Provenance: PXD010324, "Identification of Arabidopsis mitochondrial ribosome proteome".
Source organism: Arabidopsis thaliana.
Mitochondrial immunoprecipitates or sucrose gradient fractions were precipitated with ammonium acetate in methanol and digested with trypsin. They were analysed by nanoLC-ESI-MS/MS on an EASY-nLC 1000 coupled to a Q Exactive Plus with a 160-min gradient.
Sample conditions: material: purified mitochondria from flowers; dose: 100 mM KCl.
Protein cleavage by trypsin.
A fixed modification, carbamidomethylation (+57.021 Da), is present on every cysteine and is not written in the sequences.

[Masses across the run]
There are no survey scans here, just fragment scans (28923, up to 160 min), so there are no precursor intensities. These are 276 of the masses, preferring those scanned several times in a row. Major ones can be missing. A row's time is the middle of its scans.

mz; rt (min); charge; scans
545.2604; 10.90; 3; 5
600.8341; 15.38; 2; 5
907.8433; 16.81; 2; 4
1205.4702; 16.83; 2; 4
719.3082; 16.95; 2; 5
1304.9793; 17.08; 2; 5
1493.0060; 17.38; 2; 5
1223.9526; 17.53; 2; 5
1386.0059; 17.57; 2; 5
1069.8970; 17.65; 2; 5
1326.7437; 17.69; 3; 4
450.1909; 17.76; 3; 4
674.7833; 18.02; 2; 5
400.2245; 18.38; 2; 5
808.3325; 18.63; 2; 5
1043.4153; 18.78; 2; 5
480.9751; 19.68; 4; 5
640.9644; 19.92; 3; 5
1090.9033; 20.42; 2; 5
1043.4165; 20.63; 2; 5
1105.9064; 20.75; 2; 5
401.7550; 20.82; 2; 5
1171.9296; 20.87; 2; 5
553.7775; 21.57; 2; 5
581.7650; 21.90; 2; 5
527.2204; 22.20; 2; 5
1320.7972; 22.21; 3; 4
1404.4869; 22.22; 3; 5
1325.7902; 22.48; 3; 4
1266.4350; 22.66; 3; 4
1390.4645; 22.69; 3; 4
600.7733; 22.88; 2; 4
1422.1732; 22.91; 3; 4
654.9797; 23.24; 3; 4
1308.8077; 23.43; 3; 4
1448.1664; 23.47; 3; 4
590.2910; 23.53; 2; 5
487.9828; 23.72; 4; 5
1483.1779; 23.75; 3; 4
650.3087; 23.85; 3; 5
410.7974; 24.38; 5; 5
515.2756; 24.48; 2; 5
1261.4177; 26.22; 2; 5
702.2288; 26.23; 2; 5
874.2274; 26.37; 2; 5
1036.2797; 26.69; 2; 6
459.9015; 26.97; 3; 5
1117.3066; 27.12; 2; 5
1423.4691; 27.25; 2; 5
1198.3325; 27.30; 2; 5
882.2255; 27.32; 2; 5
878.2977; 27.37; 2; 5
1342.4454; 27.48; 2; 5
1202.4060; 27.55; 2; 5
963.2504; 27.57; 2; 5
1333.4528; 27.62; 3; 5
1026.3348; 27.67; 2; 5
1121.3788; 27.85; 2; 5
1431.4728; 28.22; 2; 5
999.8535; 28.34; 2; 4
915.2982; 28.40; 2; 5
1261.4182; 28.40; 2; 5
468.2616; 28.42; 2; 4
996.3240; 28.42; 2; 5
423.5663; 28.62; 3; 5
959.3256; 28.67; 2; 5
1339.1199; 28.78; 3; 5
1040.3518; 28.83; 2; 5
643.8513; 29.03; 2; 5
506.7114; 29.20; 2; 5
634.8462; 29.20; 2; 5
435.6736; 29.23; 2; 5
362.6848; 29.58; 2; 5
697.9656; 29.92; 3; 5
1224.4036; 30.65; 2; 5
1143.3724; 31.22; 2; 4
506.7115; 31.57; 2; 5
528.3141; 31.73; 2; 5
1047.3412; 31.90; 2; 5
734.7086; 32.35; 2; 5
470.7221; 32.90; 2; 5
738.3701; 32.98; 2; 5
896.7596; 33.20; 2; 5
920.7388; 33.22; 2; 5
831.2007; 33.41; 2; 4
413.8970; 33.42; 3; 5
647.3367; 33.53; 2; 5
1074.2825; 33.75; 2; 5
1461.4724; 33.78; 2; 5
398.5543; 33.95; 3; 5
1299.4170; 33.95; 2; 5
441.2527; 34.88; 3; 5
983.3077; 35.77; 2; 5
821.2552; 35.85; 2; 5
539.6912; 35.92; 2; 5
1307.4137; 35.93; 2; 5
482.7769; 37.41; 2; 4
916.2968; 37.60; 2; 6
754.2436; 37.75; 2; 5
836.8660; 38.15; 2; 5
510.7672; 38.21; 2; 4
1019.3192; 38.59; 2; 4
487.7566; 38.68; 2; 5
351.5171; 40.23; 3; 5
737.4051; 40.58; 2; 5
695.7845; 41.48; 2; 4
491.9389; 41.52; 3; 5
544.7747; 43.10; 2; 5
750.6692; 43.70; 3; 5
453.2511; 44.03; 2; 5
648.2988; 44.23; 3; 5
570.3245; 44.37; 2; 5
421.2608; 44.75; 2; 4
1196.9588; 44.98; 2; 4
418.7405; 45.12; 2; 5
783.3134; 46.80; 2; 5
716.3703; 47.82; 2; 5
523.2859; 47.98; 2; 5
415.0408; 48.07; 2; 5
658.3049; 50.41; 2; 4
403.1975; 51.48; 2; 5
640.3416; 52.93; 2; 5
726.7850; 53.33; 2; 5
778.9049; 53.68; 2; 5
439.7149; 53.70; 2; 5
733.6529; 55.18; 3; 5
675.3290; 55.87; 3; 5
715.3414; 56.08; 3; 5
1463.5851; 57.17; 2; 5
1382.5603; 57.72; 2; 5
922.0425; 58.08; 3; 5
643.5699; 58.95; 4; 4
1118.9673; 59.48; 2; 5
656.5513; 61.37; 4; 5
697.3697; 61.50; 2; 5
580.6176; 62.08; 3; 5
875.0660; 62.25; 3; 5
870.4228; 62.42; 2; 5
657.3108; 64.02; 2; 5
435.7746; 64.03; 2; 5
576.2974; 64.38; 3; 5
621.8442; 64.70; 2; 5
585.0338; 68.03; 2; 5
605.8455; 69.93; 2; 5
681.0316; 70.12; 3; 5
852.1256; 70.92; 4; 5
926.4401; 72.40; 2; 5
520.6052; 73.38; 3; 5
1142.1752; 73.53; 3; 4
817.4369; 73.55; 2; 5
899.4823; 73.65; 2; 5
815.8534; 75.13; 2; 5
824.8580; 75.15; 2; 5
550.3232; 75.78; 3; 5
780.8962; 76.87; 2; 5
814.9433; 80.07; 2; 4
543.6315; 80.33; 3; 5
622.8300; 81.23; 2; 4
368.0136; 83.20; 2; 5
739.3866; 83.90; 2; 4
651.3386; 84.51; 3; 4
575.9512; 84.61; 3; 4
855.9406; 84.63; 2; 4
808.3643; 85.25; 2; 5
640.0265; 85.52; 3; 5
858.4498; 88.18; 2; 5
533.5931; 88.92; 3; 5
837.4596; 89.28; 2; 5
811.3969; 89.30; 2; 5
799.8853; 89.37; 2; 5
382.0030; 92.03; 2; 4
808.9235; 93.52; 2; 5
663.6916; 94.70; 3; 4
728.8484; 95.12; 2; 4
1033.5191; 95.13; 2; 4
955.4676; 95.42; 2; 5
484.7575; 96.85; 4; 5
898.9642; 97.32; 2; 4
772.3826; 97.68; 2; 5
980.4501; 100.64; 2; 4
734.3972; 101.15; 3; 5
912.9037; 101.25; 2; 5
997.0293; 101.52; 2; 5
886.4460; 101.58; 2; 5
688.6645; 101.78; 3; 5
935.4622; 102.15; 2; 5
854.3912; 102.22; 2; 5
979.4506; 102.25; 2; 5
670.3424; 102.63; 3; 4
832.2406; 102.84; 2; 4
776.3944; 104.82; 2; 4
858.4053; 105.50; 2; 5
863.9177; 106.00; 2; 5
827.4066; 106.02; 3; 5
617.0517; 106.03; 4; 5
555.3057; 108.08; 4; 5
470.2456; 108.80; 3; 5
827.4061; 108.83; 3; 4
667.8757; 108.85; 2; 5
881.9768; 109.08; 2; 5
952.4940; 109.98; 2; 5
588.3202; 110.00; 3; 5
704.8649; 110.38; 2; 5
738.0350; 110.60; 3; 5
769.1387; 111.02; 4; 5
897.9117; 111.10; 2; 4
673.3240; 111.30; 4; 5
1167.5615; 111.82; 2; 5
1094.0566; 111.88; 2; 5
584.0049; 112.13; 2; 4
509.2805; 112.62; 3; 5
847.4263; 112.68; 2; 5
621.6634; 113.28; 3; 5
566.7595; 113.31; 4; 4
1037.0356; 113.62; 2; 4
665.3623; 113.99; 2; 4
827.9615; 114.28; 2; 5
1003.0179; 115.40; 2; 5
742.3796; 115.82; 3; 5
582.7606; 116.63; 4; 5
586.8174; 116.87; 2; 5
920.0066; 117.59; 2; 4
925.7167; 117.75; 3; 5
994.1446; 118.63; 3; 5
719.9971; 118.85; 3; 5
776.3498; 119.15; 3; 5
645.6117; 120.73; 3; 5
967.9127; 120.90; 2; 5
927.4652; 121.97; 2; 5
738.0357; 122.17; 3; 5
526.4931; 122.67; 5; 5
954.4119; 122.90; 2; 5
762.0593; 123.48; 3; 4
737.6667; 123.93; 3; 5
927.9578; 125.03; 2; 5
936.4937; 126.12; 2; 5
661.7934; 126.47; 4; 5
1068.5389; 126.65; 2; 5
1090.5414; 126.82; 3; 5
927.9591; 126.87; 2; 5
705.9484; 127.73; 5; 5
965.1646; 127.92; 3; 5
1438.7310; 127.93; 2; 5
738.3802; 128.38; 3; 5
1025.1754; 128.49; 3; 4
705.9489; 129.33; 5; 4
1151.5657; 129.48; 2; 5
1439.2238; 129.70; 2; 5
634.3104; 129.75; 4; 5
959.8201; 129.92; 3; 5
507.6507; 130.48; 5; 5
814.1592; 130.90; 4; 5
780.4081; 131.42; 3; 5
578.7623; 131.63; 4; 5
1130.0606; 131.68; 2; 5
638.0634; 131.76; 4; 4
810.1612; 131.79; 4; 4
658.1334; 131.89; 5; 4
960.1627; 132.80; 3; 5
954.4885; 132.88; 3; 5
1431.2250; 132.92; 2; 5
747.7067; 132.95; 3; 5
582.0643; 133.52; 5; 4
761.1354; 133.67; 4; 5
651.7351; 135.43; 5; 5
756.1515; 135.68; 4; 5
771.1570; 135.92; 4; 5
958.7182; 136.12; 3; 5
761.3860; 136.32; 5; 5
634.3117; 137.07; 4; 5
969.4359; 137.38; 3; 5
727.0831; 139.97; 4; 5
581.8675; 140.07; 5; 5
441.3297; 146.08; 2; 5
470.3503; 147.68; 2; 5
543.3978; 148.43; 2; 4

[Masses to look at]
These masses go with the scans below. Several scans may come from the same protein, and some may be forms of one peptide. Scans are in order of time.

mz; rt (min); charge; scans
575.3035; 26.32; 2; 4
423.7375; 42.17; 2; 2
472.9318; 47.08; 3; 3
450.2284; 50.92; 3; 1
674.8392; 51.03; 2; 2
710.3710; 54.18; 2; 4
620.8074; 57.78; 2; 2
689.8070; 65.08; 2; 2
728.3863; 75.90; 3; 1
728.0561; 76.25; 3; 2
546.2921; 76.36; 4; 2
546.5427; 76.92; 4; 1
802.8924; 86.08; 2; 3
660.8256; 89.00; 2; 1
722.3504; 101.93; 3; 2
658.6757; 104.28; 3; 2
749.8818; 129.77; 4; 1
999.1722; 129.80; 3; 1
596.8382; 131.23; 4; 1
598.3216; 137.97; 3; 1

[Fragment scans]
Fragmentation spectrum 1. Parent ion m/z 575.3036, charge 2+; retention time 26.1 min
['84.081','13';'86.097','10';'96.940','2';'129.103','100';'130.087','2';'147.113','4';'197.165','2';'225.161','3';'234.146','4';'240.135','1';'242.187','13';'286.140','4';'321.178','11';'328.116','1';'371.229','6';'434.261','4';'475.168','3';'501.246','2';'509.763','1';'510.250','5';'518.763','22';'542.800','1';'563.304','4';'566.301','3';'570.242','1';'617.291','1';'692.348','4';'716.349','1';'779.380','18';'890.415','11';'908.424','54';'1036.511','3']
Candidate: LKESEEISSK (secure, 99%)
Source protein: COP1-interactive protein 1 (CIP1, F4JZY1)
Peak labels: immonium K-NH3 (84.081); immonium L/I (86.097); y1-H2O (129.103); y1-NH3 (130.087); y1 (147.113); b2-NH3 (225.161); y2 (234.146); b2 (242.187); y3 (321.178); b3 (371.229); y4 (434.261); internal-ESEE (475.168); y9-H2O++ (509.763); y9-NH3++ (510.250); y9++ (518.763); y5 (563.304); p-H2O++ (566.301); y6 (692.348); b6 (716.349); y7 (779.380); y8-H2O (890.415); y8 (908.424); y9 (1036.511)

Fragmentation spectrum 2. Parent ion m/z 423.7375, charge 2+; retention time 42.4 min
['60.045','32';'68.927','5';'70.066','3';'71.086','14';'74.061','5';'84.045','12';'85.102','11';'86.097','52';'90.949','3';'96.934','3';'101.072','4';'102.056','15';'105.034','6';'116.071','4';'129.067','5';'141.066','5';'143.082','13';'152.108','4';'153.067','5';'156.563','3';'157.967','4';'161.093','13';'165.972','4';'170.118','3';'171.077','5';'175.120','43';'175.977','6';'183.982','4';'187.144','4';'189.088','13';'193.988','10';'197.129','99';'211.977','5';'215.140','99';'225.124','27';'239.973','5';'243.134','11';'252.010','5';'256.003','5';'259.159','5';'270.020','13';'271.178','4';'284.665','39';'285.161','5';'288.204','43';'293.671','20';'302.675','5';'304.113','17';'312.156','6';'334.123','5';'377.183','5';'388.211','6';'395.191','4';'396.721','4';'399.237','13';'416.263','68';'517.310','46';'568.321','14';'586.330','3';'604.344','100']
Candidate: ELSTQLR (probable, 85%); alternatively another sequence or form (outside chance, 15%)
Source protein: COP1-interactive protein 1 (CIP1, F4JZY1)
Peak labels: immonium S (60.045); immonium T (74.061); immonium E-H2O (84.045); immonium L/I (86.097); immonium Q (101.072); a1 (102.056); internal-ST-CO (161.093); internal-ST-H2O (171.077); y1 (175.120); internal-ST (189.088); a2 (215.140); b2-H2O (225.124); b2 (243.134); y4++ (259.159); y2-NH3 (271.178); y2 (288.204); y5-H2O++ (293.671); y5++ (302.675); b3-H2O (312.156); y3-NH3 (399.237); y3 (416.263); y4 (517.310); y5-H2O (586.330); y5 (604.344)

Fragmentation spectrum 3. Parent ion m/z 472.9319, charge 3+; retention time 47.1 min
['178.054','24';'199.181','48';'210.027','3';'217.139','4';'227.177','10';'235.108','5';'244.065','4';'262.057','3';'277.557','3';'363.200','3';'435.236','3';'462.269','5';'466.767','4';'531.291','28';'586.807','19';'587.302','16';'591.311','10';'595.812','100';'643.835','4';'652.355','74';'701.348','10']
Candidate: LLEERGKEVTSR (secure, 99%)
Source protein: COP1-interactive protein 1 (CIP1, F4JZY1)
Peak labels: a2 (199.181); b2 (227.177); y3 (363.200); y11+++ (435.236); y4 (462.269); y8++ (466.767); y9++ (531.291); y10-H2O++ (586.807); y10-NH3++ (587.302); y5 (591.311); y10++ (595.812); y11-NH3++ (643.835); y11++ (652.355)

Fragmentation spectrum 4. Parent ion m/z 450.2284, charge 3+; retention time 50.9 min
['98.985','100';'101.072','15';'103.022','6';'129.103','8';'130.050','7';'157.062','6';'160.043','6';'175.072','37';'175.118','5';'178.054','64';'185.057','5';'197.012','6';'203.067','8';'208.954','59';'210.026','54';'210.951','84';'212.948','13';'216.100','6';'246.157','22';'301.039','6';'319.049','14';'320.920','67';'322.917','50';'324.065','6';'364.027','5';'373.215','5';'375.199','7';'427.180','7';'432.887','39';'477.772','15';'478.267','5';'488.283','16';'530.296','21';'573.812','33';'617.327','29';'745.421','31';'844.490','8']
Candidate: DSSSQVKELEAR (secure, 99%)
Source protein: COP1-interactive protein 1 (CIP1, F4JZY1)
Peak labels: immonium Q (101.072); a2 (175.072); y1 (175.118); b2-H2O (185.057); b2 (203.067); y2 (246.157); y6++ (373.215); y3 (375.199); y8-H2O++ (477.772); y8-NH3++ (478.267); y4 (488.283); y9++ (530.296); y10++ (573.812); y5 (617.327); y6 (745.421); y7 (844.490)

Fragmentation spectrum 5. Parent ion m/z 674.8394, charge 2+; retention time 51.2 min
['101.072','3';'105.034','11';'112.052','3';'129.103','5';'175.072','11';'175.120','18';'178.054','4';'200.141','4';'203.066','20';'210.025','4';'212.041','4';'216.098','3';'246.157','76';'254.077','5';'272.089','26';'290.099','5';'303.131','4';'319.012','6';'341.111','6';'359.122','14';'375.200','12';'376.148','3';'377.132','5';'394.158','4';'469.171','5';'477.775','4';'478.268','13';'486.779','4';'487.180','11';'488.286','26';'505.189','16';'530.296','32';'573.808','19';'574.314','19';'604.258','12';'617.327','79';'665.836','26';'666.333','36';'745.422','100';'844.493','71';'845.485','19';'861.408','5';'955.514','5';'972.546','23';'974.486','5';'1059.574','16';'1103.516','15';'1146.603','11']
Same neutral mass as scan 4, in a different charge state and at about the same time. The peaks in common include scan 4's y2, y3, y4, y5, y6, y7, y9++ and y10++.
Candidate: DSSSQVKELEAR (secure, 99%)
Source protein: COP1-interactive protein 1 (CIP1, F4JZY1)
Peak labels: immonium Q (101.072); a2 (175.072); y1 (175.120); b2 (203.066); internal-SQ (216.098); y2 (246.157); b3-H2O (272.089); b3 (290.099); internal-SSQ (303.131); b4-H2O (359.122); y3 (375.200); b4 (377.132); y8-H2O++ (477.775); y8-NH3++ (478.268); y8++ (486.779); b5-H2O (487.180); y4 (488.286); b5 (505.189); y9++ (530.296); y10++ (573.808); y10++ isotope (574.314); b6 (604.258); y5 (617.327); p-H2O++ (665.836); p-NH3++ (666.333); y6 (745.422); y7 (844.493); b8 (861.408); y8-NH3 (955.514); y8 (972.546); b9 (974.486); y9 (1059.574); b10 (1103.516); y10 (1146.603)

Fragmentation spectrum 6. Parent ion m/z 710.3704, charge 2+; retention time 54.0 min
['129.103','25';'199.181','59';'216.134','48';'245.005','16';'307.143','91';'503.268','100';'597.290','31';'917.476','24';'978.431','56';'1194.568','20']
Candidate: LLSKNETMPVCK (probable, 90%)
Source protein: Ribosomal protein L25/Gln-tRNA synthetase, anti-codon-binding domain-containing protein (MUD21.12, Q9FKZ4)
Peak labels: y1-H2O (129.103); a2 (199.181); internal-SK (216.134); y2 (307.143); y4 (503.268); y10++ (597.290); b8 (917.476); y8 (978.431)

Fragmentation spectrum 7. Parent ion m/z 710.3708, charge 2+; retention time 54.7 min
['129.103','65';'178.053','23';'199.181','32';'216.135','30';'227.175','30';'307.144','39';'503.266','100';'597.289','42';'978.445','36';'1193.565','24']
Same precursor as scan 6. The peaks in common include that scan's y2, y4, y8 and y10++.
Candidate: LLSKNETMPVCK (probable, 90%)
Source protein: Ribosomal protein L25/Gln-tRNA synthetase, anti-codon-binding domain-containing protein (MUD21.12, Q9FKZ4)
Peak labels: y1-H2O (129.103); a2 (199.181); internal-SK (216.135); b2 (227.175); y2 (307.144); y4 (503.266); y10++ (597.289); y8 (978.445); y10 (1193.565)

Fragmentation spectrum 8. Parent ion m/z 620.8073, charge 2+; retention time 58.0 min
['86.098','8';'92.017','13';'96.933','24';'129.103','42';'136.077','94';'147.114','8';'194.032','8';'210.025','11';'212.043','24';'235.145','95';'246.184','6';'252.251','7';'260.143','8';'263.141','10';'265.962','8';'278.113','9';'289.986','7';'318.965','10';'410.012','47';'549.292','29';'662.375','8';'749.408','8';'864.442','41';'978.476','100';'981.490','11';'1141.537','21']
Candidate: VYNDSISSEVK (secure, 99%)
Source protein: Single-stranded DNA-binding protein, mitochondrial (At4g11060, Q84J78)
Peak labels: immonium L/I (86.098); y1-H2O (129.103); immonium Y (136.077); y1 (147.114); a2 (235.145); y2 (246.184); b2 (263.141); internal-YN (278.113); y5 (549.292); y6 (662.375); y7 (749.408); y8 (864.442); y9 (978.476); y10 (1141.537)

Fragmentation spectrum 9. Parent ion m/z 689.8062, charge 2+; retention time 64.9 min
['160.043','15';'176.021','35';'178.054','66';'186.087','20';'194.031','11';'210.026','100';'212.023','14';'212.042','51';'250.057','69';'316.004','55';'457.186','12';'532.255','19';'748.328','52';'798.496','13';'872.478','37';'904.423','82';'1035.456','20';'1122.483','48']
Candidate: GGAASMGVTDEPMR (probable, 90%)
Source protein: hypothetical protein (At4g05400, A0A384LFU6)
Peak labels: b3 (186.087); b6-H2O (457.186); y4 (532.255); y6 (748.328); y8 (904.423); y9 (1035.456); y10 (1122.483)

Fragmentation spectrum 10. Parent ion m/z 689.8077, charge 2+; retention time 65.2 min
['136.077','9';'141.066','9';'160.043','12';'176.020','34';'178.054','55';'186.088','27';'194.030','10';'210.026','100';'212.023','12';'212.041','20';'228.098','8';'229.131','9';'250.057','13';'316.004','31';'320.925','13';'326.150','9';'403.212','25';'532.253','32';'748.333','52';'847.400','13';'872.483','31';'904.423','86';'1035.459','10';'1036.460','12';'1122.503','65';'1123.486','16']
The same precursor as scan 9 and at about the same time. Shared peaks include scan 9's b3, y4, y6, y8, y9 and y10.
Candidate: GGAASMGVTDEPMR (secure, 99%)
Source protein: hypothetical protein (At4g05400, A0A384LFU6)
Peak labels: b3 (186.088); b5-H2O (326.150); y3 (403.212); y4 (532.253); y6 (748.333); y7 (847.400); y8 (904.423); y9 (1035.459); y9 isotope (1036.460); y10 (1122.503)

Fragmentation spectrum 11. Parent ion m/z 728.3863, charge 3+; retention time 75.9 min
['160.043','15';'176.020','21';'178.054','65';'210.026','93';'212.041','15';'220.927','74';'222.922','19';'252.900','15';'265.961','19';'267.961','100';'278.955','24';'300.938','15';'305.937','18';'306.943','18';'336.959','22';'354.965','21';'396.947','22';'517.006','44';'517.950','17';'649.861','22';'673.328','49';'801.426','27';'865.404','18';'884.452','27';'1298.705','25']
Candidate: KLAEDNNVPLSSIKGTGPEGR via the M+1 peak (uncertain, 60%); alternatively another sequence or form (uncertain, 40%)
Source protein: Dihydrolipoyllysine-residue acetyltransferase component 2 of pyruvate dehydrogenase complex, mitochondrial (At3g13930, Q8RWN9), if the peptide is right
Peak labels: y13++ (649.861); y7 (673.328); y8 (801.426); b8 (884.452); y13 (1298.705)

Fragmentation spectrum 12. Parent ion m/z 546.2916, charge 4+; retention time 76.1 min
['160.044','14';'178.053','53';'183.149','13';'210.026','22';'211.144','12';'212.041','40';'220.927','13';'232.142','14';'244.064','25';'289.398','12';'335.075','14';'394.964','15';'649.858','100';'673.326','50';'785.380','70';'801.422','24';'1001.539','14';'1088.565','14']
Candidate: KLAEDNNVPLSSIKGTGPEGR (probable, 90%)
Source protein: Dihydrolipoyllysine-residue acetyltransferase component 2 of pyruvate dehydrogenase complex, mitochondrial (At3g13930, Q8RWN9)
Peak labels: internal-PL-CO (183.149); internal-PL (211.144); y2 (232.142); y13++ (649.858); y7 (673.326); b7 (785.380); y8 (801.422); y10 (1001.539); y11 (1088.565)

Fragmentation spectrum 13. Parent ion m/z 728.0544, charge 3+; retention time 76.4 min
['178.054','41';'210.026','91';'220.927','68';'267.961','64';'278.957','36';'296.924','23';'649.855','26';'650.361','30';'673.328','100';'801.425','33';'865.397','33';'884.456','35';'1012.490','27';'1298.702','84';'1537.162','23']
The same neutral mass as scan 12, at another charge and at about the same time. Shared peaks include that scan's y7, y8 and y13++.
Candidate: KLAEDNNVPLSSIKGTGPEGR (uncertain, 60%); alternatively another sequence or form (uncertain, 40%)
Source protein: Dihydrolipoyllysine-residue acetyltransferase component 2 of pyruvate dehydrogenase complex, mitochondrial (At3g13930, Q8RWN9), if the peptide is right
Peak labels: y13++ (649.855); y13++ isotope (650.361); y7 (673.328); y8 (801.425); b8 (884.456); y13 (1298.702)

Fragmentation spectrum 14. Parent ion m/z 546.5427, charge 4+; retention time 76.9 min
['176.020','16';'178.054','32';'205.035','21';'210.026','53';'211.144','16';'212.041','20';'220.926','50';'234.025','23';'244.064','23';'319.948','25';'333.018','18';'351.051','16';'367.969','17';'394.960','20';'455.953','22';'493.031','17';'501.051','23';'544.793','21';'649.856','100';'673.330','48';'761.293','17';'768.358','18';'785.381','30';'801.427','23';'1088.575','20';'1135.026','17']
Candidate: KLAEDNNVPLSSIKGTGPEGR via the M+1 peak (probable, 90%)
Source protein: Dihydrolipoyllysine-residue acetyltransferase component 2 of pyruvate dehydrogenase complex, mitochondrial (At3g13930, Q8RWN9)
Peak labels: y11++ (544.793); y13++ (649.856); y7 (673.330); b7-NH3 (768.358); b7 (785.381); y8 (801.427); y11 (1088.575)

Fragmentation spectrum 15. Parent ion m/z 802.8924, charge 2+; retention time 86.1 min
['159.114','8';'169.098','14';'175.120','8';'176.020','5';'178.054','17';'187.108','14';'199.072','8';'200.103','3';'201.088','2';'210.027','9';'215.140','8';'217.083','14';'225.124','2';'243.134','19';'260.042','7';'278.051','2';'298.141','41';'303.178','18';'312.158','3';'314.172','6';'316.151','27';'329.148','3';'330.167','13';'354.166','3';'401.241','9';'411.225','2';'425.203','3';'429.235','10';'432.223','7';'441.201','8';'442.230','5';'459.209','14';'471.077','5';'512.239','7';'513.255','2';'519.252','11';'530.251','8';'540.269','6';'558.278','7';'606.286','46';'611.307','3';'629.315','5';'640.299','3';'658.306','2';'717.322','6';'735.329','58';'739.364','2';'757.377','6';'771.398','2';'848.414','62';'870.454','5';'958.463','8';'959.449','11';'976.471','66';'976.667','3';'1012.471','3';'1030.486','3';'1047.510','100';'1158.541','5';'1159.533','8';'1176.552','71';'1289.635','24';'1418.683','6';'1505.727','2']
Candidate: VSELEAQLESSEQR (secure, 99%)
Source protein: COP1-interactive protein 1 (CIP1, F4JZY1)
Peak labels: a2 (159.114); b2-H2O (169.098); y1 (175.120); b2 (187.108); internal-SE-H2O (199.072); internal-AQ (200.103); internal-EA (201.088); internal-EL-CO (215.140); internal-SE (217.083); internal-EL-H2O (225.124); internal-EL (243.134); b3-H2O (298.141); y2 (303.178); internal-SEL-H2O (312.158); internal-LEA (314.172); b3 (316.151); internal-EAQ (329.148); internal-SEL (330.167); a4 (401.241); b4-H2O (411.225); b4 (429.235); y3 (432.223); internal-LEAQ (442.230); internal-SELE (459.209); y4 (519.252); b5-H2O (540.269); b5 (558.278); y5 (606.286); b6-H2O (611.307); b6 (629.315); y6-H2O (717.322); y6 (735.329); b7-H2O (739.364); b7 (757.377); y7 (848.414); b8 (870.454); y8-H2O (958.463); y8-NH3 (959.449); y8 (976.471); y9-NH3 (1030.486); y9 (1047.510); y10-H2O (1158.541); y10-NH3 (1159.533); y10 (1176.552); y11 (1289.635); y12 (1418.683)

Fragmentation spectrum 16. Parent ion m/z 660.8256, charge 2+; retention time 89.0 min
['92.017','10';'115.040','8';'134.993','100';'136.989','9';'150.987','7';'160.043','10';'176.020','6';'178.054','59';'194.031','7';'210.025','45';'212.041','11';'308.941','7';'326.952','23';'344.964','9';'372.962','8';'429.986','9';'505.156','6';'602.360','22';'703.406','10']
Candidate: [Gln->pyro-Glu]-QYDDLTGEIRK (probable, 85%); alternatively another sequence or form (outside chance, 15%)
Source protein: COP1-interactive protein 1 (CIP1, F4JZY1)
Peak labels: b4 (505.156); y5 (602.360); y6 (703.406)

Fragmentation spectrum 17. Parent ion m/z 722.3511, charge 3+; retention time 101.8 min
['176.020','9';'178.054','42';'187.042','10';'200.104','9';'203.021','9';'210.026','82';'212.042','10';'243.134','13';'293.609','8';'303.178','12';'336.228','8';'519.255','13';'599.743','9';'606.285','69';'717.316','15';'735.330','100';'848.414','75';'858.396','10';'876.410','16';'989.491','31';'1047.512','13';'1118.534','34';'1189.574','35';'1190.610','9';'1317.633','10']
Against scan 15, the neutral mass is about 560.26 Da heavier. Recurring here: that scan's y2, y4, y5, y6, y7 and y9. Moved by the same mass: that scan's b3 to 876.410 (b8 here), b4 to 989.491 (b9 here), b5 to 1118.534 (b10 here), b6 to 1189.574 (b11 here), b7 to 1317.633 (b12 here).
Candidate: ESSTRVSELEAQLESSEQR (secure, 99%)
Source protein: COP1-interactive protein 1 (CIP1, F4JZY1)
Peak labels: internal-AQ (200.104); internal-EL (243.134); y2 (303.178); y4 (519.255); y5 (606.285); y6-H2O (717.316); y6 (735.330); y7 (848.414); b8-H2O (858.396); b8 (876.410); b9 (989.491); y9 (1047.512); b10 (1118.534); b11 (1189.574); b12 (1317.633)

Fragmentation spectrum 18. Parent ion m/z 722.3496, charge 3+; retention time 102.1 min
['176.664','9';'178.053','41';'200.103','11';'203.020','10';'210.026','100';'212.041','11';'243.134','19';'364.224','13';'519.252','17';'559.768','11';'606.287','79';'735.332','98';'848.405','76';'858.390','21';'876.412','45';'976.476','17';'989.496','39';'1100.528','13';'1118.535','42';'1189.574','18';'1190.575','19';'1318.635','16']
The same precursor as scan 17 and at about the same time. The peaks in common include scan 17's b8, b9, b10, b11, y4, y5, y6 and y7.
Candidate: ESSTRVSELEAQLESSEQR (probable, 90%)
Source protein: COP1-interactive protein 1 (CIP1, F4JZY1)
Peak labels: internal-AQ (200.103); internal-EL (243.134); y4 (519.252); b10++ (559.768); y5 (606.287); y6 (735.332); y7 (848.405); b8-H2O (858.390); b8 (876.412); y8 (976.476); b9 (989.496); b10-H2O (1100.528); b10 (1118.535); b11 (1189.574); b11 isotope (1190.575)

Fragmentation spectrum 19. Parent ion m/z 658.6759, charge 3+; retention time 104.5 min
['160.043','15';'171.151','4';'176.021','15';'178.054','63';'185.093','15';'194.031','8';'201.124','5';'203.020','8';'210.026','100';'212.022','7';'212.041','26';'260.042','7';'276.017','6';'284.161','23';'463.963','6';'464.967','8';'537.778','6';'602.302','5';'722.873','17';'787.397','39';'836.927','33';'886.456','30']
Candidate: TTVVEQLEAQNREMVAR (probable, 90%)
Source protein: COP1-interactive protein 1 (CIP1, F4JZY1)
Peak labels: b2-H2O (185.093); b3-H2O (284.161); y9++ (537.778); y10++ (602.302); y12++ (722.873); y13++ (787.397); y14++ (836.927); y15++ (886.456)

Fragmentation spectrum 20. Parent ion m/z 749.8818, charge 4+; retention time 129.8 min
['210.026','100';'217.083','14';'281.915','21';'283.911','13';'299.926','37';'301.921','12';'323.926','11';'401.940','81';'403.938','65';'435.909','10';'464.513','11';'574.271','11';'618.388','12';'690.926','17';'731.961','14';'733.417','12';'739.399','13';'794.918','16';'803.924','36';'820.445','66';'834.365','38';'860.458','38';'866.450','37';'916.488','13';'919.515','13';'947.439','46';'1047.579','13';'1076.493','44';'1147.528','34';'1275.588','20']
Candidate: DSSTRASELEAQLESSKQQVSDLSASLK via the M+2 peak (probable, 90%)
Source protein: COP1-interactive protein 1 (CIP1, F4JZY1)
Peak labels: internal-SE (217.083); b11++ (574.271); y6 (618.388); y7 (733.417); y14++ (739.399); y15-H2O++ (794.918); y15++ (803.924); y8 (820.445); b8 (834.365); y16++ (860.458); y9 (919.515); b9 (947.439); y10 (1047.579); b10 (1076.493); b11 (1147.528); b12 (1275.588)

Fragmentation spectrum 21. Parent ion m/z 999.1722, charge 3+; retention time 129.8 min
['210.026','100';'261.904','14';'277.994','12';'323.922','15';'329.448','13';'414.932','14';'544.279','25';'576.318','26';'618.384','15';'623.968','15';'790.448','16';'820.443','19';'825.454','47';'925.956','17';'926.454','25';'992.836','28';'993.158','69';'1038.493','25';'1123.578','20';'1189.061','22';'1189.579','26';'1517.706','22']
Candidate: DSSTRASELEAQLESSKQQVSDLSASLK via the M+1 peak (uncertain, 60%); alternatively another sequence or form (uncertain, 40%)
Source protein: COP1-interactive protein 1 (CIP1, F4JZY1), if the peptide is right
Peak labels: y6 (618.384); y8 (820.443); p-H2O+++ (992.836); p-NH3+++ (993.158); b19++ (1038.493); b22++ (1189.061); b14 (1517.706)

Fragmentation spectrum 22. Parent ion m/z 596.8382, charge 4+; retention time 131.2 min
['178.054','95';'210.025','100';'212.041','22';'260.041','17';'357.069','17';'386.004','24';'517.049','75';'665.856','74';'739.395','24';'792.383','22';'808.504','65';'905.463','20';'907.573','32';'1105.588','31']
Candidate: TIGRIPAVVFPQSLLDTDASKR (probable, 90%)
Source protein: Ribosomal protein L25/Gln-tRNA synthetase, anti-codon-binding domain-containing protein (MUD21.12, Q9FKZ4)
Peak labels: y12++ (665.856); y13++ (739.395); y7 (792.383); b8 (808.504); y8 (905.463); b9 (907.573); y10 (1105.588)

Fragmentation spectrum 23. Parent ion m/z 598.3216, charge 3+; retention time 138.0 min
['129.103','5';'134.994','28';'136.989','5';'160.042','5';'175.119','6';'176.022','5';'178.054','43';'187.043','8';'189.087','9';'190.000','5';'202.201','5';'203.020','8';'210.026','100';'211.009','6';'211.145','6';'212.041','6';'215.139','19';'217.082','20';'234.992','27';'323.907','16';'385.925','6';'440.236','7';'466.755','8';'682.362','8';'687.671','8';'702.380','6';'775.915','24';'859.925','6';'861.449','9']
Candidate: ELFSLRDIHEIHQR (probable, 90%)
Source protein: COP1-interactive protein 1 (CIP1, F4JZY1)
Peak labels: y1 (175.119); a2 (215.139); y3 (440.236); y7++ (466.755); y5 (682.362); y11++ (702.380); y12++ (775.915); b7 (861.449)

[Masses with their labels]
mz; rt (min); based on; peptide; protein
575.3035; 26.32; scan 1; LKESEEISSK; CIP1
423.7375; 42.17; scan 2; ELSTQLR; CIP1
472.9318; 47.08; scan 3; LLEERGKEVTSR; CIP1
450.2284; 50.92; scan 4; DSSSQVKELEAR; CIP1
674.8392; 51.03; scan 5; DSSSQVKELEAR; CIP1
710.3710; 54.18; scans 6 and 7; LLSKNETMPVCK; MUD21.12
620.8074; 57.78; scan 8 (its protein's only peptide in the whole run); VYNDSISSEVK; At4g11060 (rests on one peptide)
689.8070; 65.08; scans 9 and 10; GGAASMGVTDEPMR; hypothetical protein (A0A384LFU6)
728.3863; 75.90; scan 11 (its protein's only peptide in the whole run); KLAEDNNVPLSSIKGTGPEGR via the M+1 peak (uncertain); At3g13930, if the peptide is right (rests on one peptide)
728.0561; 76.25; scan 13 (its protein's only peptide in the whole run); KLAEDNNVPLSSIKGTGPEGR (uncertain); At3g13930, if the peptide is right (rests on one peptide)
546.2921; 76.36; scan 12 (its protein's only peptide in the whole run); KLAEDNNVPLSSIKGTGPEGR; At3g13930 (rests on one peptide)
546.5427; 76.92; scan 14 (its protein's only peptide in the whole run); KLAEDNNVPLSSIKGTGPEGR via the M+1 peak; At3g13930 (rests on one peptide)
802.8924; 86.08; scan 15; VSELEAQLESSEQR; CIP1
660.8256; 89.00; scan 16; [Gln->pyro-Glu]-QYDDLTGEIRK; CIP1
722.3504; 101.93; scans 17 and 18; ESSTRVSELEAQLESSEQR; CIP1
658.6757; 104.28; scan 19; TTVVEQLEAQNREMVAR; CIP1
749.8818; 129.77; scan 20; DSSTRASELEAQLESSKQQVSDLSASLK via the M+2 peak; CIP1
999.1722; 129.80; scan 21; DSSTRASELEAQLESSKQQVSDLSASLK via the M+1 peak (uncertain); CIP1, if the peptide is right
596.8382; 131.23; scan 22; TIGRIPAVVFPQSLLDTDASKR; MUD21.12
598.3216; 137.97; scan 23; ELFSLRDIHEIHQR; CIP1

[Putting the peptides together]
- Scans 1, 2, 3, 4, 5, 15, 16, 17, 18, 19, 20 and 23: 10 peptides of COP1-interactive protein 1 (CIP1, F4JZY1). These scans cover residues 76-86, 170-179, 418-459, 608-626, 851-862, 939-945, 1060-1076 and 1350-1361 of its 1586 residues. Scan 21 may belong here too.
- Scans 6, 7 and 22: 2 peptides of Ribosomal protein L25/Gln-tRNA synthetase, anti-codon-binding domain-containing protein (MUD21.12, Q9FKZ4). These scans cover residues 54-75 and 223-234 of its 249 residues.